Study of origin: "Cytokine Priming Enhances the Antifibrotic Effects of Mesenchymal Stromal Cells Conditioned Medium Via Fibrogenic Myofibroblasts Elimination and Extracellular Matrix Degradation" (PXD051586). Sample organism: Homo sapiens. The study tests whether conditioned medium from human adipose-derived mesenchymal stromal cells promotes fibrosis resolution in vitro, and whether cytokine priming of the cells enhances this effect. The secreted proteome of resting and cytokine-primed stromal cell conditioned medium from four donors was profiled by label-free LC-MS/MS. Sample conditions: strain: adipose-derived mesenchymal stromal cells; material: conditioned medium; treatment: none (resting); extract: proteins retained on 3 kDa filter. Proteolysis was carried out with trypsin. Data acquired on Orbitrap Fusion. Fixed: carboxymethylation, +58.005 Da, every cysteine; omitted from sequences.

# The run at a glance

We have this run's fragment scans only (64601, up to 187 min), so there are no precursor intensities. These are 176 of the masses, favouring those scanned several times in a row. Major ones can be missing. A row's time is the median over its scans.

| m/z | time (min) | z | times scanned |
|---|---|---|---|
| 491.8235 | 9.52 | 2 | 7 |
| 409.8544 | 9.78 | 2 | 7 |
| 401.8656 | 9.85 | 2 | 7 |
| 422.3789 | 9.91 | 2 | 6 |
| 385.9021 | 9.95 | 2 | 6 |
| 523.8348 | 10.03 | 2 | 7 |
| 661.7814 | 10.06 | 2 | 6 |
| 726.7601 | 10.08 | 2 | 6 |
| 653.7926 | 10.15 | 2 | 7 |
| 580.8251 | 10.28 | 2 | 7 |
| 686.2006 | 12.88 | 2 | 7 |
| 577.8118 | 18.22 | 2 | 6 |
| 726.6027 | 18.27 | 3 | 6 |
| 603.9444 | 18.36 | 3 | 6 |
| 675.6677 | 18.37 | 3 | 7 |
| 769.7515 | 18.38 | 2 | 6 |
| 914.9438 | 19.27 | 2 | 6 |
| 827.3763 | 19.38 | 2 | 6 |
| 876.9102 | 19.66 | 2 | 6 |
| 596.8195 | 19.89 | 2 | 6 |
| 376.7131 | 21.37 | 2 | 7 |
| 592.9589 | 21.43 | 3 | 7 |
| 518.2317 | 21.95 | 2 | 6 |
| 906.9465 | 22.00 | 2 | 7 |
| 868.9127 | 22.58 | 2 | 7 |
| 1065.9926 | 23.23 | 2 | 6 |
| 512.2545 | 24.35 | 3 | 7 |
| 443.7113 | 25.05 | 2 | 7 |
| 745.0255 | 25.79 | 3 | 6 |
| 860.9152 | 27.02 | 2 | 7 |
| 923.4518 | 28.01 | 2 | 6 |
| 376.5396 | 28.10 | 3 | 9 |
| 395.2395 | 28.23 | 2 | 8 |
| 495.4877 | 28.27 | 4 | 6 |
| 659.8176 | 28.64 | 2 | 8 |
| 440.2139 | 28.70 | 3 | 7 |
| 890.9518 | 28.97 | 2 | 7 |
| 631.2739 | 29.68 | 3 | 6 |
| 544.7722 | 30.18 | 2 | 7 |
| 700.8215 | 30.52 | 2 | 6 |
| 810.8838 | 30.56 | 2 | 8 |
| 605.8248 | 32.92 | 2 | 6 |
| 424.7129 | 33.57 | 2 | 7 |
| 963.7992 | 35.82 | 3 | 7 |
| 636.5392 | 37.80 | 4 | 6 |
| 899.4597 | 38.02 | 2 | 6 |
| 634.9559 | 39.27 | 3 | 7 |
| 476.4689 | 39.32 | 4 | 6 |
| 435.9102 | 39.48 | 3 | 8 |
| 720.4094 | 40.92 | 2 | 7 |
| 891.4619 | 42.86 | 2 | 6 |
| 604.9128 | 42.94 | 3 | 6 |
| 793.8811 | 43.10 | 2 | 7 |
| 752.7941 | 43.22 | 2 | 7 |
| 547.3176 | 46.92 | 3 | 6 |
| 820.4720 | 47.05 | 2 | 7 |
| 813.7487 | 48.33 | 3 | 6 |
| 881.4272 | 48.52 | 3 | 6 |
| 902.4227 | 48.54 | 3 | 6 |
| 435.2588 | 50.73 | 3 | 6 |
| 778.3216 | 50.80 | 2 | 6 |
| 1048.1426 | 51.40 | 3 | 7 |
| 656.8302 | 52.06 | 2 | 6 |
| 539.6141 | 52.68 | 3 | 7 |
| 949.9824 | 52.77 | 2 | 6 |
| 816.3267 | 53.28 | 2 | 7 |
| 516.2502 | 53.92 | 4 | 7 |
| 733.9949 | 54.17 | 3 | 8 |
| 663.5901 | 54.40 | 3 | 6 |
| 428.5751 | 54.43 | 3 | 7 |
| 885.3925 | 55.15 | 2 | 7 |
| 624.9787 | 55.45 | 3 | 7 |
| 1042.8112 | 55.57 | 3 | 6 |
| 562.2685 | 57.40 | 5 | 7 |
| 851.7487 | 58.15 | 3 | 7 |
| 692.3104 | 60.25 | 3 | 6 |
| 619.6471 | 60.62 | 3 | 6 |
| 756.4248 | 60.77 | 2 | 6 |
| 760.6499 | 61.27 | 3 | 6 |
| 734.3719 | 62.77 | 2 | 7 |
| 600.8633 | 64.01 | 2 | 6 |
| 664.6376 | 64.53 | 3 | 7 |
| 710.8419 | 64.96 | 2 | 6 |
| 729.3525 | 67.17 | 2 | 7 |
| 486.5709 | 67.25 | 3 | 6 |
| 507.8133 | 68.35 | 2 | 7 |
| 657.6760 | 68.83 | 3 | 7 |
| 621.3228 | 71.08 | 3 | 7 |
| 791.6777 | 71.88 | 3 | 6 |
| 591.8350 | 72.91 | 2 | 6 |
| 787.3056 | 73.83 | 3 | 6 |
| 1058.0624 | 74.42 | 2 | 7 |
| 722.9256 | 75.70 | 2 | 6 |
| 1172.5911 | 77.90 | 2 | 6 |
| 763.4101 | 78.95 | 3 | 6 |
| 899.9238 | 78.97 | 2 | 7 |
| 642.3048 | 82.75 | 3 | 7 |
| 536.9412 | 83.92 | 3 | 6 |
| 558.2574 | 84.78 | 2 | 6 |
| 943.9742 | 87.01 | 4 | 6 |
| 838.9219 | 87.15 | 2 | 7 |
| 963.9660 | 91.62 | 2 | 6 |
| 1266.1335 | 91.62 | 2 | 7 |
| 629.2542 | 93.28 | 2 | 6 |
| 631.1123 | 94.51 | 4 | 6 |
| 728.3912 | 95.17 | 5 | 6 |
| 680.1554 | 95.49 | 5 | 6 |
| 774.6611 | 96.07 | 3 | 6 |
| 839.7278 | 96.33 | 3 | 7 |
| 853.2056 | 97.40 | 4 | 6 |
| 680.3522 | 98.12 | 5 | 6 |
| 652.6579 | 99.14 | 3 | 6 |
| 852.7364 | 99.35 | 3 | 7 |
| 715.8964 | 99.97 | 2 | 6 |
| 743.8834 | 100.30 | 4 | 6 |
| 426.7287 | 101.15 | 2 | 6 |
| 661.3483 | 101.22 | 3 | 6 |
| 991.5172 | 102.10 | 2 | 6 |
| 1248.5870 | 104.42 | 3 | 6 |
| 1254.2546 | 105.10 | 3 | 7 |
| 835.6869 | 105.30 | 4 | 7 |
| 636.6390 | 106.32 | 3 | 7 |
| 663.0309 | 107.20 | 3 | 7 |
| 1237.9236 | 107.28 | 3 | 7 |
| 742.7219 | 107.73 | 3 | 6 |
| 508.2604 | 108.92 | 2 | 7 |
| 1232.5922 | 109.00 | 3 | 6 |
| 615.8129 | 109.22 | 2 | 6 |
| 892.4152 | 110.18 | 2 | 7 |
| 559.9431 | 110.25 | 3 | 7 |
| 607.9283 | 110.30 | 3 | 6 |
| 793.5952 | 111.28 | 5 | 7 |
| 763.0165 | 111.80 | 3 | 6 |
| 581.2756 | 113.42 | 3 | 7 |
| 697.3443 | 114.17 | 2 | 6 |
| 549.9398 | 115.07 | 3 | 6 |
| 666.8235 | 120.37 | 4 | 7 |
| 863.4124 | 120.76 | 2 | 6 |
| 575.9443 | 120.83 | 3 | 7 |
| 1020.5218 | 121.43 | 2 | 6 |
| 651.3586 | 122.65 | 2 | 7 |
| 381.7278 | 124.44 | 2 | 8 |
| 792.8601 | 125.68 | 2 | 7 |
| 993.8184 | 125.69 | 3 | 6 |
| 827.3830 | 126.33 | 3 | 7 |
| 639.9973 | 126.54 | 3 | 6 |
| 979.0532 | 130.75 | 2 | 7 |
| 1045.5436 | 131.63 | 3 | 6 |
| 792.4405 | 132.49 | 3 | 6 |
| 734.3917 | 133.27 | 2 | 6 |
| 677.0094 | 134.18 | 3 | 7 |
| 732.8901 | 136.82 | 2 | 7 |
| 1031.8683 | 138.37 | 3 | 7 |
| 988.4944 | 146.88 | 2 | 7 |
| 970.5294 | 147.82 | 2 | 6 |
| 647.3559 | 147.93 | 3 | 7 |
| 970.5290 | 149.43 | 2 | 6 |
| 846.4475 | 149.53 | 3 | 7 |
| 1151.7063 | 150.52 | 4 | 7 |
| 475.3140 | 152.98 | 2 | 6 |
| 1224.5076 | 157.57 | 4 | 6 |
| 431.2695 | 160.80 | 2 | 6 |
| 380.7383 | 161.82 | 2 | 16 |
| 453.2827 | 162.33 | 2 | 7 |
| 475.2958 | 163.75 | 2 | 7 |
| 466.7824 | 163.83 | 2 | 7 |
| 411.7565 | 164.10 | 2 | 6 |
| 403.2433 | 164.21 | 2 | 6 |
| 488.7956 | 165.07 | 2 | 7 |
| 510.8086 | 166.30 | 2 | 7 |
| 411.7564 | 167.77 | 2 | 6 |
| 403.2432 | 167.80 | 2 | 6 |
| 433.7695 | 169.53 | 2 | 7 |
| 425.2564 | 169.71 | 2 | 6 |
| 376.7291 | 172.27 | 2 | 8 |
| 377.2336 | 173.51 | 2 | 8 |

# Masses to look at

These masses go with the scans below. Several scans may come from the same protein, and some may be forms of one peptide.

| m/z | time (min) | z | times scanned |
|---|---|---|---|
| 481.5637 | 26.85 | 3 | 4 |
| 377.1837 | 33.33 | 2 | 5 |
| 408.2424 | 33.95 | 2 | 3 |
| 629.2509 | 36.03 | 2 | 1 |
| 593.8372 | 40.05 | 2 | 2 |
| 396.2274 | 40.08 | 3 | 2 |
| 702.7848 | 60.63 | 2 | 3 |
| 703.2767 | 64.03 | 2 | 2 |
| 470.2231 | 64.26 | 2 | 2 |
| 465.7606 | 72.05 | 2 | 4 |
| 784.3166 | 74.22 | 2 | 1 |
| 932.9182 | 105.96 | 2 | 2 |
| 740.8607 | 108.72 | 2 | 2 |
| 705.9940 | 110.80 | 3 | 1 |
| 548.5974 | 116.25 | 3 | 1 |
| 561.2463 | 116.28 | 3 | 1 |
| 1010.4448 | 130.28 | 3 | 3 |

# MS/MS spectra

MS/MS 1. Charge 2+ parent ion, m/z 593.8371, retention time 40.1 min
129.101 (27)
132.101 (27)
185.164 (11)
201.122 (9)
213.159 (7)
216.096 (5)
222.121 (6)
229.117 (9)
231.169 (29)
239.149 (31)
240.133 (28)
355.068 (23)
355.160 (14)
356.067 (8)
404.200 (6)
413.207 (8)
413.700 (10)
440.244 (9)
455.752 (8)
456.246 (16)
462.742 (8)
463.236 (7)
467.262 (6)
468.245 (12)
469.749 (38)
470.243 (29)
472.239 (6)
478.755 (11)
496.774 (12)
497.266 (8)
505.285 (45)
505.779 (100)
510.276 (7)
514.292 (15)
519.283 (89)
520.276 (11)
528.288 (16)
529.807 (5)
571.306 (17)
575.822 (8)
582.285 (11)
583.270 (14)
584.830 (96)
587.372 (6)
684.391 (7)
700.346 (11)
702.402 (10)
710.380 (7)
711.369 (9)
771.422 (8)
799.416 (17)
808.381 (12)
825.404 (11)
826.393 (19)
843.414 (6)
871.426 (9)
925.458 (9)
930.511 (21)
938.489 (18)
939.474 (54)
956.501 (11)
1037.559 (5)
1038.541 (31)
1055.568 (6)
Ions assigned: 132.10 = y1, 231.17 = y2, 587.37 = y5, 702.40 = y6, 930.51 = y8, 529.81 = y9 2+, 843.41 = b7, 956.50 = b8, 478.76 = b8 2+, 1055.57 = b9, 528.29 = b9 2+, 213.16 = y2-H2O, 684.39 = y6-H2O, 239.15 = b2-H2O, 240.13 = b2-NH3, 355.16 = b3-NH3, 467.26 = b4-H2O, 468.25 = b4-NH3, 582.29 = b5-H2O, 583.27 = b5-NH3, 710.38 = b6-H2O, 711.37 = b6-NH3, 825.40 = b7-H2O, 826.39 = b7-NH3, 413.21 = b7-H2O 2+, 413.70 = b7-NH3 2+, 938.49 = b8-H2O, 939.47 = b8-NH3, 469.75 = b8-H2O 2+, 470.24 = b8-NH3 2+, 1037.56 = b9-H2O, 1038.54 = b9-NH3, 519.28 = b9-H2O 2+, 584.83 = precursor-H2O 2+, 201.12 = DI-CO internal, 229.12 = DI internal, 472.24 = KDID internal
Putative peptide: QKDIDKDLVI (99%)
Source protein: SPARC (SPARC, P09486)

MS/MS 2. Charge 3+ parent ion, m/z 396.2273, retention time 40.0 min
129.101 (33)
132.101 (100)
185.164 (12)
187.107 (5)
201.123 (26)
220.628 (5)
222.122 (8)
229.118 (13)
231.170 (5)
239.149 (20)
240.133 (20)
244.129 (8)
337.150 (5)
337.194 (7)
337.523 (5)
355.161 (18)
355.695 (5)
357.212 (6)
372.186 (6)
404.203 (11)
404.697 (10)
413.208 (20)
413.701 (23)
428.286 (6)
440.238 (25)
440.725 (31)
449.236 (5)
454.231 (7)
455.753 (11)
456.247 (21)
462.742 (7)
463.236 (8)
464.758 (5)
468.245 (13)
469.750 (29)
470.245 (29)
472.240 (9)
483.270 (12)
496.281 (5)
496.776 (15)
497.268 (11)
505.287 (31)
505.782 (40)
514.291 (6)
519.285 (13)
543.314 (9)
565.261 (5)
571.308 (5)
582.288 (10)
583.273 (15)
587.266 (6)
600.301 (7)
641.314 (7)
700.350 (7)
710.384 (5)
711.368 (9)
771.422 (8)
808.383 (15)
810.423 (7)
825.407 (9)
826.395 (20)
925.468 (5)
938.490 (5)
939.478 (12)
Ions assigned: 132.10 = y1, 231.17 = y2, 372.19 = b3, 600.30 = b5, 239.15 = b2-H2O, 240.13 = b2-NH3, 355.16 = b3-NH3, 468.25 = b4-NH3, 582.29 = b5-H2O, 583.27 = b5-NH3, 710.38 = b6-H2O, 711.37 = b6-NH3, 355.70 = b6-H2O 2+, 825.41 = b7-H2O, 826.40 = b7-NH3, 413.21 = b7-H2O 2+, 413.70 = b7-NH3 2+, 938.49 = b8-H2O, 939.48 = b8-NH3, 469.75 = b8-H2O 2+, 470.25 = b8-NH3 2+, 519.29 = b9-H2O 2+, 201.12 = DI-CO internal, 229.12 = DI internal, 244.13 = KD internal, 357.21 = KDI internal, 472.24 = KDID internal
Putative peptide: QKDIDKDLVI (90%)
Source protein: SPARC (SPARC, P09486)

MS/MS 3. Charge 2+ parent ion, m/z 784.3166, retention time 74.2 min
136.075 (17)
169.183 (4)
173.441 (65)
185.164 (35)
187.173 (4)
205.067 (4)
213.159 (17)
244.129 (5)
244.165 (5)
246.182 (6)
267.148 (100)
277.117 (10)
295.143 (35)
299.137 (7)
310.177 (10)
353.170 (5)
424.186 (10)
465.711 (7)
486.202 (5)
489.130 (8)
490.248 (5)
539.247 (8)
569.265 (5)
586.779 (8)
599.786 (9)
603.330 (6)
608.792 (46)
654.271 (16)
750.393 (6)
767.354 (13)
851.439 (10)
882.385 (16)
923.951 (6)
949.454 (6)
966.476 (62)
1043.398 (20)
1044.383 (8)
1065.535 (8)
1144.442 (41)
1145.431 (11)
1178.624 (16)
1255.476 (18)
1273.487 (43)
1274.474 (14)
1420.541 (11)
Ions assigned: 310.18 = y2, 539.25 = y4, 654.27 = y5, 767.35 = y6, 882.39 = y7, 1043.40 = y8, 1144.44 = y9, 1273.49 = y10, 1420.54 = y11, 295.14 = b2, 424.19 = b3, 1255.48 = y10-H2O, 267.15 = a2, 244.13 = DK internal, 277.12 = FE internal, 136.08 = Imm-Y
Putative peptide: FFETCDLDNDKY (99%)
Source protein: SPARC (SPARC, P09486)

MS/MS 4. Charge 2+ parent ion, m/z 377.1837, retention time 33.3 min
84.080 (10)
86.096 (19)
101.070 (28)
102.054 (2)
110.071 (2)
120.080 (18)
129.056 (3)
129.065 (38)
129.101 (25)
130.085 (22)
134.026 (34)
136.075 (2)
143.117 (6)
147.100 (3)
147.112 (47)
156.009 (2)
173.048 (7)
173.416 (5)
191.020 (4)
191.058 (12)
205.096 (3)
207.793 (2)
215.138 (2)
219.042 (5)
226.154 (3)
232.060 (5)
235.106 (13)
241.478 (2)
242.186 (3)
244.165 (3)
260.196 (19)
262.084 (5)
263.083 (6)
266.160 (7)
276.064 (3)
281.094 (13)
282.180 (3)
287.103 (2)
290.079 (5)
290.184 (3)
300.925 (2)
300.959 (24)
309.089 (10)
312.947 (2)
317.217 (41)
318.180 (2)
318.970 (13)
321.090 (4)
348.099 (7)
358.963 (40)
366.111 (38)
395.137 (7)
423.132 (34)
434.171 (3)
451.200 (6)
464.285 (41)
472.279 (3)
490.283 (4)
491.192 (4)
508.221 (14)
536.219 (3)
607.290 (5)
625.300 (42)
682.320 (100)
Ions assigned: 147.11 = y1, 260.20 = y2, 317.22 = y3, 464.29 = y4, 625.30 = y5, 682.32 = y6, 129.07 = b2, 290.08 = b3, 129.10 = y1-H2O, 130.09 = y1-NH3, 242.19 = y2-H2O, 101.07 = a2, 262.08 = a3, 205.10 = FG internal, 219.04 = GC internal, 281.09 = CF-CO internal, 309.09 = CF internal, 318.18 = FGI internal, 366.11 = GCF internal, 423.13 = GCFG internal, 84.08 = Imm-K-NH3, 86.10 = Imm-L/I, 120.08 = Imm-F
Putative peptide: AGCFGIK (99%)
Source protein: SPARC (SPARC, P09486)

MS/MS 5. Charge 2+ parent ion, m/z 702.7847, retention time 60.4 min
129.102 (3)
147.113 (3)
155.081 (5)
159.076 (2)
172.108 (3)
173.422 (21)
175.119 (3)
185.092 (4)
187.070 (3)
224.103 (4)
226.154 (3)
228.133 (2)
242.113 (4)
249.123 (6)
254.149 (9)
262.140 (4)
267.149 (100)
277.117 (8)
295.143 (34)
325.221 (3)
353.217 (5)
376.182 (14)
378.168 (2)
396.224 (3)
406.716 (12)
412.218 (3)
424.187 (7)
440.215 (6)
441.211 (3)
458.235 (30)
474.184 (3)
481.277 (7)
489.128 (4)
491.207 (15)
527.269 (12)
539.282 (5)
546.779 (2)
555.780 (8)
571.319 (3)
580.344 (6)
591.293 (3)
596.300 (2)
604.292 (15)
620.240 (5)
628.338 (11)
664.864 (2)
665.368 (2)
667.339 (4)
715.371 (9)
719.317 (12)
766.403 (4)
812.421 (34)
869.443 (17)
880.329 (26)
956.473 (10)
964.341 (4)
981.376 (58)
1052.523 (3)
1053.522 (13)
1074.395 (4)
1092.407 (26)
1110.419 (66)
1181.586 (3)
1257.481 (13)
Compared with scan 3, the neutral mass is about 163.06 Da lighter. The peaks in common include that scan's b2 and b3. Shifted by that mass: scan 3's y2 to 147.11 (y1 here), y4 to 376.18 (y3 here), y5 to 491.21 (y4 here), y6 to 604.29 (y5 here), y7 to 719.32 (y6 here).
Ions assigned: 147.11 = y1, 262.14 = y2, 376.18 = y3, 491.21 = y4, 604.29 = y5, 719.32 = y6, 880.33 = y7, 981.38 = y8, 1110.42 = y9, 1257.48 = y10, 295.14 = b2, 424.19 = b3, 129.10 = y1-H2O, 474.18 = y4-NH3, 964.34 = y8-NH3, 1092.41 = y9-H2O, 620.24 = y10-H2O 2+, 267.15 = a2, 249.12 = FE-CO internal, 277.12 = FE internal
Putative peptide: FFETCDLDNDK (99%)
Source protein: SPARC (SPARC, P09486)
Probable co-eluting peptide: GEPGVVGAVGTAGPSGPSGLPGER/3 at m/z 702.36, with 175.12 = y1, 187.07 = b2, 440.22 = b5, 458.24 = y4, 539.28 = b6, 571.32 = y5, 596.30 = b7, 628.34 = y6, 667.34 = b8, 715.37 = y7, 766.40 = b9, 812.42 = y8, 869.44 = y9, 956.47 = y10, 1053.52 = y11, 1181.59 = y13

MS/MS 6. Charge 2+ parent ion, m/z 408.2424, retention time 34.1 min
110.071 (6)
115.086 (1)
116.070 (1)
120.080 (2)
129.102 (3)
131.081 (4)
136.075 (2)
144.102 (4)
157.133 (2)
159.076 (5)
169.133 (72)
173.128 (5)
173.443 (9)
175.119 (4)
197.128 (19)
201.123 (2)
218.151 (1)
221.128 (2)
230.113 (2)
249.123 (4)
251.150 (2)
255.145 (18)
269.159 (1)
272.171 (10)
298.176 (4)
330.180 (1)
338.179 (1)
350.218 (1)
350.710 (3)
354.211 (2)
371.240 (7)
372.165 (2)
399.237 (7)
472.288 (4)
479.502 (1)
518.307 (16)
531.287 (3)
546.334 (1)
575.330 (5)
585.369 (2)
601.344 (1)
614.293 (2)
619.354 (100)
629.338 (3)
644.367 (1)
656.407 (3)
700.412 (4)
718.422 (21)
Ions assigned: no ion series assigned
Putative peptide: unknown

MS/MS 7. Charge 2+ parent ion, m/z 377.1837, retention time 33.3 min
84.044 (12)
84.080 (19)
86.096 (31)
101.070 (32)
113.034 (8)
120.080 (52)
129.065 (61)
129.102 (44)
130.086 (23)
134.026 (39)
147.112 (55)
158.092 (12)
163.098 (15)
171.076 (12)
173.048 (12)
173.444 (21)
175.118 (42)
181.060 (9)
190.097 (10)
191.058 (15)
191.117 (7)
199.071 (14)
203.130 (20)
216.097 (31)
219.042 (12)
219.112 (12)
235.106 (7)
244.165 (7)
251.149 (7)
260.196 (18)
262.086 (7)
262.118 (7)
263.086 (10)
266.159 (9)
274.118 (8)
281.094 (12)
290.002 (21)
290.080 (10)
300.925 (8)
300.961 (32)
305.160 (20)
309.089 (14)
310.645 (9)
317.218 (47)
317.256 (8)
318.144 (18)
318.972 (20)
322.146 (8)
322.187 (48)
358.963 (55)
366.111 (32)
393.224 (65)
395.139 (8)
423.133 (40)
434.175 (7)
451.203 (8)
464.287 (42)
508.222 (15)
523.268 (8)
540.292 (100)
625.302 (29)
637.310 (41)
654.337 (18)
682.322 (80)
Same precursor as scan 4 and at about the same time. Recurring here: scan 4's b2, b3, y1, y2, y3, y4, y5 and y6.
Ions assigned: 147.11 = y1, 260.20 = y2, 317.22 = y3, 464.29 = y4, 625.30 = y5, 682.32 = y6, 129.07 = b2, 290.08 = b3, 129.10 = y1-H2O, 130.09 = y1-NH3, 101.07 = a2, 262.09 = a3, 366.11 = GCF internal, 423.13 = GCFG internal, 84.08 = Imm-K-NH3, 86.10 = Imm-L/I, 120.08 = Imm-F
Putative peptide: AGCFGIK (99%)
Source protein: SPARC (SPARC, P09486)

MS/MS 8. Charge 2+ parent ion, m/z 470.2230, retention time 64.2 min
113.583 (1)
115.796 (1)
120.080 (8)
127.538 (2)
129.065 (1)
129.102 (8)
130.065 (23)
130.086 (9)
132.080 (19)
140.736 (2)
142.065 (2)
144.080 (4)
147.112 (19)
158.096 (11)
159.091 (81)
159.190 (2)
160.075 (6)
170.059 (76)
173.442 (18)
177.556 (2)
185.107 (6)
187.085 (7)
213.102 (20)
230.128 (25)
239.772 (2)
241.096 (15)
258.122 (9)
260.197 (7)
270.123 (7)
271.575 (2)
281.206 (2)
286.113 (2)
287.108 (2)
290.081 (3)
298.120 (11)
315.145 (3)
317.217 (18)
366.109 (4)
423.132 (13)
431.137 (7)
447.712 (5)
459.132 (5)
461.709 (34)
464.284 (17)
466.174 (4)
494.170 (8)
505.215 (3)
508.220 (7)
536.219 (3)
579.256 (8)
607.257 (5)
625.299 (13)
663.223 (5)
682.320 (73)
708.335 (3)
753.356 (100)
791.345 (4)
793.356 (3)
Against scan 4, this peptide measures about 186.08 Da heavier. Shared peaks include that scan's y1, y2, y3, y4, y5 and y6. Moved by the same mass: scan 4's b2 to 315.15 (b3 here).
Ions assigned: 147.11 = y1, 260.20 = y2, 317.22 = y3, 464.28 = y4, 625.30 = y5, 682.32 = y6, 753.36 = y7, 258.12 = b2, 315.15 = b3, 129.10 = y1-H2O, 130.09 = y1-NH3, 230.13 = a2, 461.71 = precursor-NH3 2+, 129.07 = AG internal, 290.08 = AGC internal, 366.11 = GCF internal, 423.13 = GCFG internal, 120.08 = Imm-F, 159.09 = Imm-W
Putative peptide: WAGCFGIK (99%)
Source protein: SPARC (SPARC, P09486)

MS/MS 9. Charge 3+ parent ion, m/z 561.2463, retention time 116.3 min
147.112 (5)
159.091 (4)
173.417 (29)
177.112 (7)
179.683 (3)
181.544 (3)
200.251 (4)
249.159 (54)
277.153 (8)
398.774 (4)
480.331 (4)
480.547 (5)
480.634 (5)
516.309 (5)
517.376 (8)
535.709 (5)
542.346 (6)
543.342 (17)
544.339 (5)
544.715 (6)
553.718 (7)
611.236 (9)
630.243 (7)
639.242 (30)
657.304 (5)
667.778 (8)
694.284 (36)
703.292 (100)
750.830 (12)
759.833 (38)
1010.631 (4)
Ions assigned: no ion series assigned
Putative peptide: no confident match

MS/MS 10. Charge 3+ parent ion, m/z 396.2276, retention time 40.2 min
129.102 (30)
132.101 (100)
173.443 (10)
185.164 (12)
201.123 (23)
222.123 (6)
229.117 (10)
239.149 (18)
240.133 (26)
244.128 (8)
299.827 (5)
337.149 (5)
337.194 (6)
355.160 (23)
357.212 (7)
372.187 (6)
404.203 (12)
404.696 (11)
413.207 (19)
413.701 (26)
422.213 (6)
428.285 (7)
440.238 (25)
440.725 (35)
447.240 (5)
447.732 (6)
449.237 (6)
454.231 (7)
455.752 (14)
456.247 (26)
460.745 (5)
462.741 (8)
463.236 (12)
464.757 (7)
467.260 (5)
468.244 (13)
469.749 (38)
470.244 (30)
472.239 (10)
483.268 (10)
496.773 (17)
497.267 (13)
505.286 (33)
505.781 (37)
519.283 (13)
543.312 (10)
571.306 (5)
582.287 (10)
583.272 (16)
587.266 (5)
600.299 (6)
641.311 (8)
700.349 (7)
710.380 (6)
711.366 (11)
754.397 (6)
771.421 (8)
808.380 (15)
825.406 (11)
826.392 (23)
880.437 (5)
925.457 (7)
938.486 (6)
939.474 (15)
Same precursor as scan 2 and at about the same time. The peaks in common include that scan's b3, b5 and y1.
Ions assigned: 132.10 = y1, 372.19 = b3, 600.30 = b5, 422.21 = b7 2+, 239.15 = b2-H2O, 240.13 = b2-NH3, 355.16 = b3-NH3, 467.26 = b4-H2O, 468.24 = b4-NH3, 582.29 = b5-H2O, 583.27 = b5-NH3, 710.38 = b6-H2O, 711.37 = b6-NH3, 825.41 = b7-H2O, 826.39 = b7-NH3, 413.21 = b7-H2O 2+, 413.70 = b7-NH3 2+, 938.49 = b8-H2O, 939.47 = b8-NH3, 469.75 = b8-H2O 2+, 470.24 = b8-NH3 2+, 519.28 = b9-H2O 2+, 201.12 = DI-CO internal, 229.12 = DI internal, 244.13 = KD internal, 357.21 = KDI internal, 472.24 = KDID internal
Putative peptide: QKDIDKDLVI (90%)
Source protein: SPARC (SPARC, P09486)

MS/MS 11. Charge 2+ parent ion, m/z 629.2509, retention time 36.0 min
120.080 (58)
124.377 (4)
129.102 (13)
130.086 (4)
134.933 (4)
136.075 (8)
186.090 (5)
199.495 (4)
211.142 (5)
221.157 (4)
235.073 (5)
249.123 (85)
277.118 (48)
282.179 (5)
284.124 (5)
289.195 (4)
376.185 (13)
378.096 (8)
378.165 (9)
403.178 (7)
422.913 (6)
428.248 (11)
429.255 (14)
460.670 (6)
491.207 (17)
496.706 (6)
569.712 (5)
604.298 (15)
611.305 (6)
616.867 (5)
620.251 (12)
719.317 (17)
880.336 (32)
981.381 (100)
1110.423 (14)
Relative to scan 5, the neutral mass is about 147.07 Da lighter. The peaks in common include that scan's y3, y4, y5, y6, y7, y8 and y9. Moved by the same mass: scan 5's b3 to 277.12 (b2 here).
Ions assigned: 376.19 = y3, 491.21 = y4, 604.30 = y5, 719.32 = y6, 880.34 = y7, 981.38 = y8, 1110.42 = y9, 277.12 = b2, 378.17 = b3, 129.10 = y1-H2O, 130.09 = y1-NH3, 249.12 = a2, 620.25 = precursor-H2O 2+, 378.10 = TCD internal, 120.08 = Imm-F
Putative peptide: FETCDLDNDK (99%)
Source protein: SPARC (SPARC, P09486)

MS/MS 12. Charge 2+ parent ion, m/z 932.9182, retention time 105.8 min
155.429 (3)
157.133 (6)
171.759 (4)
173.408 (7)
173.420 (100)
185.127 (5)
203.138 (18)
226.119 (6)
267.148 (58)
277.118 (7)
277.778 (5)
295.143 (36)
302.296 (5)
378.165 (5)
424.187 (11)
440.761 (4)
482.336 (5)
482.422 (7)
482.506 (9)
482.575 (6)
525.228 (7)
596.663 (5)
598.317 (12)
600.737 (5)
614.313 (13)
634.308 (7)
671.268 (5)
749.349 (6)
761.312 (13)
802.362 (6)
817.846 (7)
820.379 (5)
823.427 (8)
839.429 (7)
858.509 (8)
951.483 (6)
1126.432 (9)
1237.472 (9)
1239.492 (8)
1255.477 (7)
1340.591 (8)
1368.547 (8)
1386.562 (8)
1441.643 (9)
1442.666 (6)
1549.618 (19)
Against scan 3, the neutral mass is about 297.20 Da heavier. Recurring here: that scan's b2 and b3. Shifted by that mass: scan 3's y5 to 951.48 (y8 here), y8 to 1340.59 (y11 here), y9 to 1441.64 (y12 here).
Ions assigned: 203.14 = y2, 951.48 = y8, 1340.59 = y11, 1441.64 = y12, 295.14 = b2, 424.19 = b3, 525.23 = b4, 1386.56 = b11, 1549.62 = b12, 185.13 = y2-H2O, 1368.55 = b11-H2O, 267.15 = a2, 378.17 = FET internal
Putative peptide: FFETCDLDNDKYIAL (99%)
Source protein: SPARC (SPARC, P09486)

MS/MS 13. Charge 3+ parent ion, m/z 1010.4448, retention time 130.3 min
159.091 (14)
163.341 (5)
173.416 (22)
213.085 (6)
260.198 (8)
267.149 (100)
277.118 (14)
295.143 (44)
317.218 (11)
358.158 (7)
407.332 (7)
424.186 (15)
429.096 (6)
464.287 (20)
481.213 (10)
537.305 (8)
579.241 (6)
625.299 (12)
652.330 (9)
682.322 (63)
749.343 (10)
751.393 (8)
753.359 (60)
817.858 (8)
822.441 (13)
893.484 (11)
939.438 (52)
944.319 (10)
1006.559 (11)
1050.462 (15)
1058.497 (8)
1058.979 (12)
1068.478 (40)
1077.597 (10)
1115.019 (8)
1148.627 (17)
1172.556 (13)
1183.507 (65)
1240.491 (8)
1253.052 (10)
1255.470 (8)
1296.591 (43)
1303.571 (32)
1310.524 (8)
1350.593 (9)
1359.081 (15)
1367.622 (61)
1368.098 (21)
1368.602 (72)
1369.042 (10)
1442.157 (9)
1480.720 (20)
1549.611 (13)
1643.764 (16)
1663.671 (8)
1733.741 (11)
Relative to scan 12, this peptide measures about 1164.49 Da heavier. The peaks in common include scan 12's b2, b3 and b12. Moved by the same mass: scan 12's y2 to 1367.62 (y12 here).
Ions assigned: 260.20 = y2, 317.22 = y3, 464.29 = y4, 625.30 = y5, 682.32 = y6, 753.36 = y7, 939.44 = y8, 1068.48 = y9, 1183.51 = y10, 1296.59 = y11, 1367.62 = y12, 1480.72 = y13, 1643.76 = y14, 1058.50 = y18 2+, 1115.02 = y19 2+, 1172.56 = y20 2+, 1253.05 = y21 2+, 1303.57 = y22 2+, 1368.10 = y23 2+, 295.14 = b2, 424.19 = b3, 1549.61 = b12, 1733.74 = b14, 1050.46 = y9-H2O, 1350.59 = y12-NH3, 1359.08 = y23-H2O 2+, 267.15 = a2, 277.12 = FE internal, 358.16 = LDE internal, 159.09 = Imm-W
Putative peptide: FFETCDLDNDKYIALDEWAGCFGIK (99%)
Source protein: SPARC (SPARC, P09486)

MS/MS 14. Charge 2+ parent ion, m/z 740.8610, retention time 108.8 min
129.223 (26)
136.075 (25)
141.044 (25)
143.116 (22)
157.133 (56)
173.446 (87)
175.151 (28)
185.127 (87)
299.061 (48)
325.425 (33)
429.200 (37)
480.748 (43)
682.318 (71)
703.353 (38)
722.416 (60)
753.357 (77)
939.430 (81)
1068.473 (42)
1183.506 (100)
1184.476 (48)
Compared with scan 13, the neutral mass is about 1548.61 Da lighter. Recurring here: scan 13's y6, y7, y8, y9 and y10.
Ions assigned: 682.32 = y6, 753.36 = y7, 939.43 = y8, 1068.47 = y9, 1183.51 = y10, 185.13 = b2, 157.13 = a2
Putative peptide: IALDEWAGCFGIK (99%)
Source protein: SPARC (SPARC, P09486)

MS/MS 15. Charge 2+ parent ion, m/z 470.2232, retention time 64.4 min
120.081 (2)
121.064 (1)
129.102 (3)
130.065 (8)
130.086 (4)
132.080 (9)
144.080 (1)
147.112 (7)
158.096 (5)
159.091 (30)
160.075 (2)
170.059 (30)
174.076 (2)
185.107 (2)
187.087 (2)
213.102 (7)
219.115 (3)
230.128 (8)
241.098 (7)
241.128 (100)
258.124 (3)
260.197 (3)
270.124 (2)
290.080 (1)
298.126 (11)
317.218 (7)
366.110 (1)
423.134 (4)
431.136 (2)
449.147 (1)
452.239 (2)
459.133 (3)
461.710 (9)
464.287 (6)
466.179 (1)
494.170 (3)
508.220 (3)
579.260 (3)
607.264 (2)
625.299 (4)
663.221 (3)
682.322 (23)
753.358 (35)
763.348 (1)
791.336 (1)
Same precursor as scan 8 and at about the same time. Recurring here: that scan's b2, y1, y2, y3, y4, y5, y6 and y7.
Ions assigned: 147.11 = y1, 260.20 = y2, 317.22 = y3, 464.29 = y4, 625.30 = y5, 682.32 = y6, 753.36 = y7, 258.12 = b2, 129.10 = y1-H2O, 130.09 = y1-NH3, 230.13 = a2, 461.71 = precursor-NH3 2+, 290.08 = AGC internal, 366.11 = GCF internal, 423.13 = GCFG internal, 120.08 = Imm-F, 159.09 = Imm-W
Putative peptide: WAGCFGIK (99%)
Source protein: SPARC (SPARC, P09486)

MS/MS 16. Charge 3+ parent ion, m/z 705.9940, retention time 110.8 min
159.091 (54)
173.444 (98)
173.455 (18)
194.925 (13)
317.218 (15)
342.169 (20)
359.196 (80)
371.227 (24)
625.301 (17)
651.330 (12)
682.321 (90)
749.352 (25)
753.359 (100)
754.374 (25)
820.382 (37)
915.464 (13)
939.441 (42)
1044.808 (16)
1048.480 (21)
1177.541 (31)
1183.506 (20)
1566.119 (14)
Against scan 14, this peptide measures about 635.25 Da heavier. Recurring here: scan 14's y6, y7, y8 and y10. Shifted by that mass: scan 14's b2 to 820.38 (b7 here).
Ions assigned: 317.22 = y3, 625.30 = y5, 682.32 = y6, 753.36 = y7, 939.44 = y8, 1183.51 = y10, 749.35 = b6, 820.38 = b7, 1177.54 = b10, 915.46 = b8-H2O, 159.09 = Imm-W
Putative peptide: DNDKYIALDEWAGCFGIK (99%)
Source protein: SPARC (SPARC, P09486)

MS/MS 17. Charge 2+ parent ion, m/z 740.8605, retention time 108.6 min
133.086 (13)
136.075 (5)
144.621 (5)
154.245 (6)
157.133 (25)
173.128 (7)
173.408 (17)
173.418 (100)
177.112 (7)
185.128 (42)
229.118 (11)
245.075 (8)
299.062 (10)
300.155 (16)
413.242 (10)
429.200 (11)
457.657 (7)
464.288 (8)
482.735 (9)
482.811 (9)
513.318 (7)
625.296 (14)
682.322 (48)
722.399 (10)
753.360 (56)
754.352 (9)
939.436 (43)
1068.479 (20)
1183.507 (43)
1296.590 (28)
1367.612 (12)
Same precursor as scan 14 and at about the same time. The peaks in common include that scan's b2, y6, y7, y8, y9 and y10.
Ions assigned: 464.29 = y4, 625.30 = y5, 682.32 = y6, 753.36 = y7, 939.44 = y8, 1068.48 = y9, 1183.51 = y10, 1296.59 = y11, 1367.61 = y12, 185.13 = b2, 413.24 = b4, 157.13 = a2, 229.12 = LD internal, 245.08 = DE internal, 300.16 = ALD internal, 429.20 = ALDE internal
Putative peptide: IALDEWAGCFGIK (99%)
Source protein: SPARC (SPARC, P09486)

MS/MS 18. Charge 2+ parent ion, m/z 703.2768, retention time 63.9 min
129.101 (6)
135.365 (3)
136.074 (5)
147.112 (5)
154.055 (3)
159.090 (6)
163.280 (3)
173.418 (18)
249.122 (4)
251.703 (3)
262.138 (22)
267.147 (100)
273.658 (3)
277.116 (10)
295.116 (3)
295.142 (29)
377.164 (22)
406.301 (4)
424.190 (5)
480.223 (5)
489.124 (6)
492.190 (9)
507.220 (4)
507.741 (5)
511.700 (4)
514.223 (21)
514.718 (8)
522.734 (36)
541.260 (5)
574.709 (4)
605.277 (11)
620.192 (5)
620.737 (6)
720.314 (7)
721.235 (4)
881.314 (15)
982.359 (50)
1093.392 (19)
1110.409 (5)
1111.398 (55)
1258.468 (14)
Against scan 5, the neutral mass is about 0.98 Da heavier. The peaks in common include that scan's b2, y1 and y2. Moved by the same mass: that scan's y3 to 377.16, y4 to 492.19, y5 to 605.28, y7 to 881.31, y8 to 982.36.
Ions assigned: 147.11 = y1, 262.14 = y2, 377.16 = y3, 492.19 = y4, 605.28 = y5, 881.31 = y7, 982.36 = y8, 1111.40 = y9, 1258.47 = y10, 295.14 = b2, 129.10 = y1-H2O, 1093.39 = y9-H2O, 620.74 = y10-H2O 2+, 507.22 = b4-H2O, 267.15 = a2, 249.12 = FE-CO internal, 277.12 = FE internal
Putative peptide: FFETCDLDN(deam)DK (99%)
Source protein: SPARC (SPARC, P09486)

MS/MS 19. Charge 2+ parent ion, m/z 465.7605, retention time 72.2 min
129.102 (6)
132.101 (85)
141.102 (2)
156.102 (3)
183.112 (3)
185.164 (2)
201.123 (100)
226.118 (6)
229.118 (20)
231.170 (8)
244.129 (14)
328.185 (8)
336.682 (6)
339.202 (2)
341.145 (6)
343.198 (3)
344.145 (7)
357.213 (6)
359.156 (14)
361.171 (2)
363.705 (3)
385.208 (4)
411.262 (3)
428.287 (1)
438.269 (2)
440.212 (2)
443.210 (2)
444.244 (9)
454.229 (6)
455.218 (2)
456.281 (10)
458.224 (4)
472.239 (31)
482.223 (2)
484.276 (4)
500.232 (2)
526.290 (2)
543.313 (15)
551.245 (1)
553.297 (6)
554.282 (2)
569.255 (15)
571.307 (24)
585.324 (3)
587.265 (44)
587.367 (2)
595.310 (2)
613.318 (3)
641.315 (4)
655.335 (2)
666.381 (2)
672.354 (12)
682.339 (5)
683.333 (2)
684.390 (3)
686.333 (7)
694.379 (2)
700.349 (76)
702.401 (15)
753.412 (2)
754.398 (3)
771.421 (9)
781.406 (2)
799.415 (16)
Relative to scan 1, the neutral mass is about 256.15 Da lighter. Shared peaks include that scan's y1, y2 and y6. Moved by the same mass: that scan's b7 to 587.27 (b5 here), b8 to 700.35 (b6 here), b9 to 799.42 (b7 here).
Ions assigned: 132.10 = y1, 231.17 = y2, 702.40 = y6, 229.12 = b2, 344.15 = b3, 472.24 = b4, 587.27 = b5, 700.35 = b6, 799.42 = b7, 684.39 = y6-H2O, 454.23 = b4-H2O, 569.26 = b5-H2O, 682.34 = b6-H2O, 781.41 = b7-H2O, 201.12 = a2, 444.24 = a4, 672.35 = a6, 771.42 = a7, 244.13 = DK internal, 328.19 = DLV internal, 357.21 = IDK internal, 359.16 = DKD internal, 456.28 = KDLV internal
Putative peptide: DIDKDLVI (99%)
Source protein: SPARC (SPARC, P09486)

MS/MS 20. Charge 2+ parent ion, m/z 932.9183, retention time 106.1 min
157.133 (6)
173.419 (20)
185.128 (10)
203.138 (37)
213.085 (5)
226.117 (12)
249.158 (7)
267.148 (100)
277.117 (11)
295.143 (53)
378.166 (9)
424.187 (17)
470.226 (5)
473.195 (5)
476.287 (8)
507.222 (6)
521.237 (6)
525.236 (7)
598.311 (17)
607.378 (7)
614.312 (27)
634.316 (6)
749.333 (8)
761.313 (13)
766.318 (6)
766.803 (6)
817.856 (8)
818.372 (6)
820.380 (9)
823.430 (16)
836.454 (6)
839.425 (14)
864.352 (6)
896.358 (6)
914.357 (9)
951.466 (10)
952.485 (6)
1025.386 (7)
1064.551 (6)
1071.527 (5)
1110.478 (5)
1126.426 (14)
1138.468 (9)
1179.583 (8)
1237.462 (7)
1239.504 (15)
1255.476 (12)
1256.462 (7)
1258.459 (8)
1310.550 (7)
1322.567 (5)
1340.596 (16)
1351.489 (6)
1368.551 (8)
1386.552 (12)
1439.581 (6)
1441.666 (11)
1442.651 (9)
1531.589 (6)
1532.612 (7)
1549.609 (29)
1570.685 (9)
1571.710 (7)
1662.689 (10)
Same precursor as scan 12 and at about the same time. The peaks in common include scan 12's b3, b4, b11, b12, y2, y8, y11 and y12.
Ions assigned: 203.14 = y2, 607.38 = y5, 836.45 = y7, 951.47 = y8, 1064.55 = y9, 1179.58 = y10, 1340.60 = y11, 1441.67 = y12, 1570.69 = y13, 295.14 = b2, 424.19 = b3, 525.24 = b4, 914.36 = b7, 1258.46 = b10, 1386.55 = b11, 1549.61 = b12, 1662.69 = b13, 185.13 = y2-H2O, 507.22 = b4-H2O, 896.36 = b7-H2O, 1368.55 = b11-H2O, 1531.59 = b12-H2O, 766.80 = b12-NH3 2+, 267.15 = a2, 277.12 = FE internal, 378.17 = FET internal, 473.20 = DNDK internal, 476.29 = KYIA internal, 521.24 = NDKY internal
Putative peptide: FFETCDLDNDKYIAL (99%)
Source protein: SPARC (SPARC, P09486)

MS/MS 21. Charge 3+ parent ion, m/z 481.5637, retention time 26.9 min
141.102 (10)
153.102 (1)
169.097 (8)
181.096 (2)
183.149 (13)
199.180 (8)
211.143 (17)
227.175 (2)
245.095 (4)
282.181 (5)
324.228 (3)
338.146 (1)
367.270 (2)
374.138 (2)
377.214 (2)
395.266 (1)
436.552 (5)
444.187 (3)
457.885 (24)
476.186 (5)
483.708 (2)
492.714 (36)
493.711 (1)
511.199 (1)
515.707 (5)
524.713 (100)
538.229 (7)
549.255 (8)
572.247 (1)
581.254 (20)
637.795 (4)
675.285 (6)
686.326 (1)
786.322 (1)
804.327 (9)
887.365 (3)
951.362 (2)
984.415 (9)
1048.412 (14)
Ions assigned: 377.21 = y3, 538.23 = y4, 675.29 = y5, 338.15 = y5 2+, 804.33 = y6, 951.36 = y7, 476.19 = y7 2+, 1048.41 = y8, 524.71 = y8 2+, 581.25 = y9 2+, 637.80 = y10 2+, 686.33 = y11 2+, 457.89 = y11 3+, 169.10 = b2, 282.18 = b3, 395.27 = b4, 786.32 = y6-H2O, 887.37 = y7-CH4SO, 444.19 = y7-CH4SO 2+, 984.42 = y8-CH4SO, 492.71 = y8-CH4SO 2+, 515.71 = y8-H2O 2+, 549.26 = y9-CH4SO 2+, 572.25 = y9-H2O 2+, 141.10 = a2, 367.27 = a4, 183.15 = PL-CO internal, 199.18 = LI-CO internal, 211.14 = PL internal, 227.18 = LI internal, 245.10 = PM(ox) internal, 324.23 = PLI internal, 374.14 = PM(ox)E internal, 511.20 = PM(ox)EH internal
Putative peptide: APLIPM(ox)EHCTTR (99%)
Source protein: SPARC (SPARC, P09486)

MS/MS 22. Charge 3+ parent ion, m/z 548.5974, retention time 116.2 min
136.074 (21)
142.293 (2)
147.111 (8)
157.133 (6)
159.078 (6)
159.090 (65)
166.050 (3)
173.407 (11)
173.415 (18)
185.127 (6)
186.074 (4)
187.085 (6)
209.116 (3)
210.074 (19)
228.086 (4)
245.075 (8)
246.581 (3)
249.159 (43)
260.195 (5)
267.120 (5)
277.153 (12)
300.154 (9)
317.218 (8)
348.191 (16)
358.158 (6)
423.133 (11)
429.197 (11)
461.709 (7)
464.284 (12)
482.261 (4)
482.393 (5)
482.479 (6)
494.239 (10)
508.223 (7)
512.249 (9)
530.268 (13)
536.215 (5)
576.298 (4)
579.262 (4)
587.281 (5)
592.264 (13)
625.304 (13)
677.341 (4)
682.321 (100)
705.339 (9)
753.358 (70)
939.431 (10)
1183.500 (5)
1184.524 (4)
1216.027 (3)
Compared with scan 14, this peptide measures about 163.06 Da heavier. The peaks in common include that scan's y6, y7, y8 and y10. Shifted by that mass: scan 14's b2 to 348.19 (b3 here).
Ions assigned: 147.11 = y1, 260.20 = y2, 317.22 = y3, 464.28 = y4, 625.30 = y5, 682.32 = y6, 753.36 = y7, 939.43 = y8, 1183.50 = y10, 592.26 = y10 2+, 494.24 = y13 3+, 277.15 = b2, 348.19 = b3, 576.30 = b5, 705.34 = b6, 461.71 = y8-NH3 2+, 249.16 = a2, 157.13 = IA-CO internal, 185.13 = IA internal, 245.08 = DE internal, 300.15 = ALD internal, 358.16 = LDE internal, 423.13 = GCFG internal, 429.20 = ALDE internal, 136.07 = Imm-Y, 159.09 = Imm-W
Putative peptide: YIALDEWAGCFGIK (99%)
Source protein: SPARC (SPARC, P09486)

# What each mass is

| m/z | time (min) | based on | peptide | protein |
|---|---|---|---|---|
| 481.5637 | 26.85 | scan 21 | APLIPM(ox)EHCTTR | SPARC |
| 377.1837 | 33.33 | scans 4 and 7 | AGCFGIK | SPARC |
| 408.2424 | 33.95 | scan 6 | unassigned | - |
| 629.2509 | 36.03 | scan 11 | FETCDLDNDK | SPARC |
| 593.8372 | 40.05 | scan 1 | QKDIDKDLVI | SPARC |
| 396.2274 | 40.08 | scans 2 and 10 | QKDIDKDLVI | SPARC |
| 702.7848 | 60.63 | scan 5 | FFETCDLDNDK | SPARC |
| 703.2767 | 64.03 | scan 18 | FFETCDLDN(deam)DK | SPARC |
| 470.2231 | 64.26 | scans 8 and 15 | WAGCFGIK | SPARC |
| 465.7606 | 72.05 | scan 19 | DIDKDLVI | SPARC |
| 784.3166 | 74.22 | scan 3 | FFETCDLDNDKY | SPARC |
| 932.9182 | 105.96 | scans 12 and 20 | FFETCDLDNDKYIAL | SPARC |
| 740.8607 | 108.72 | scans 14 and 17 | IALDEWAGCFGIK | SPARC |
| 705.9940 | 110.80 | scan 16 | DNDKYIALDEWAGCFGIK | SPARC |
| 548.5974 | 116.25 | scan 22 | YIALDEWAGCFGIK | SPARC |
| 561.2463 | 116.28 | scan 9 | unassigned | - |
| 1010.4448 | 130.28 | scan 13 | FFETCDLDNDKYIALDEWAGCFGIK | SPARC |

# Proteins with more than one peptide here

- Scans 1, 2, 3, 4, 5, 7, 8, 10, 11, 12, 13, 14, 15, 16, 17, 18, 19, 20, 21 and 22: 13 peptides of SPARC (SPARC, P09486). These scans cover residues 257-303 of its 303 residues.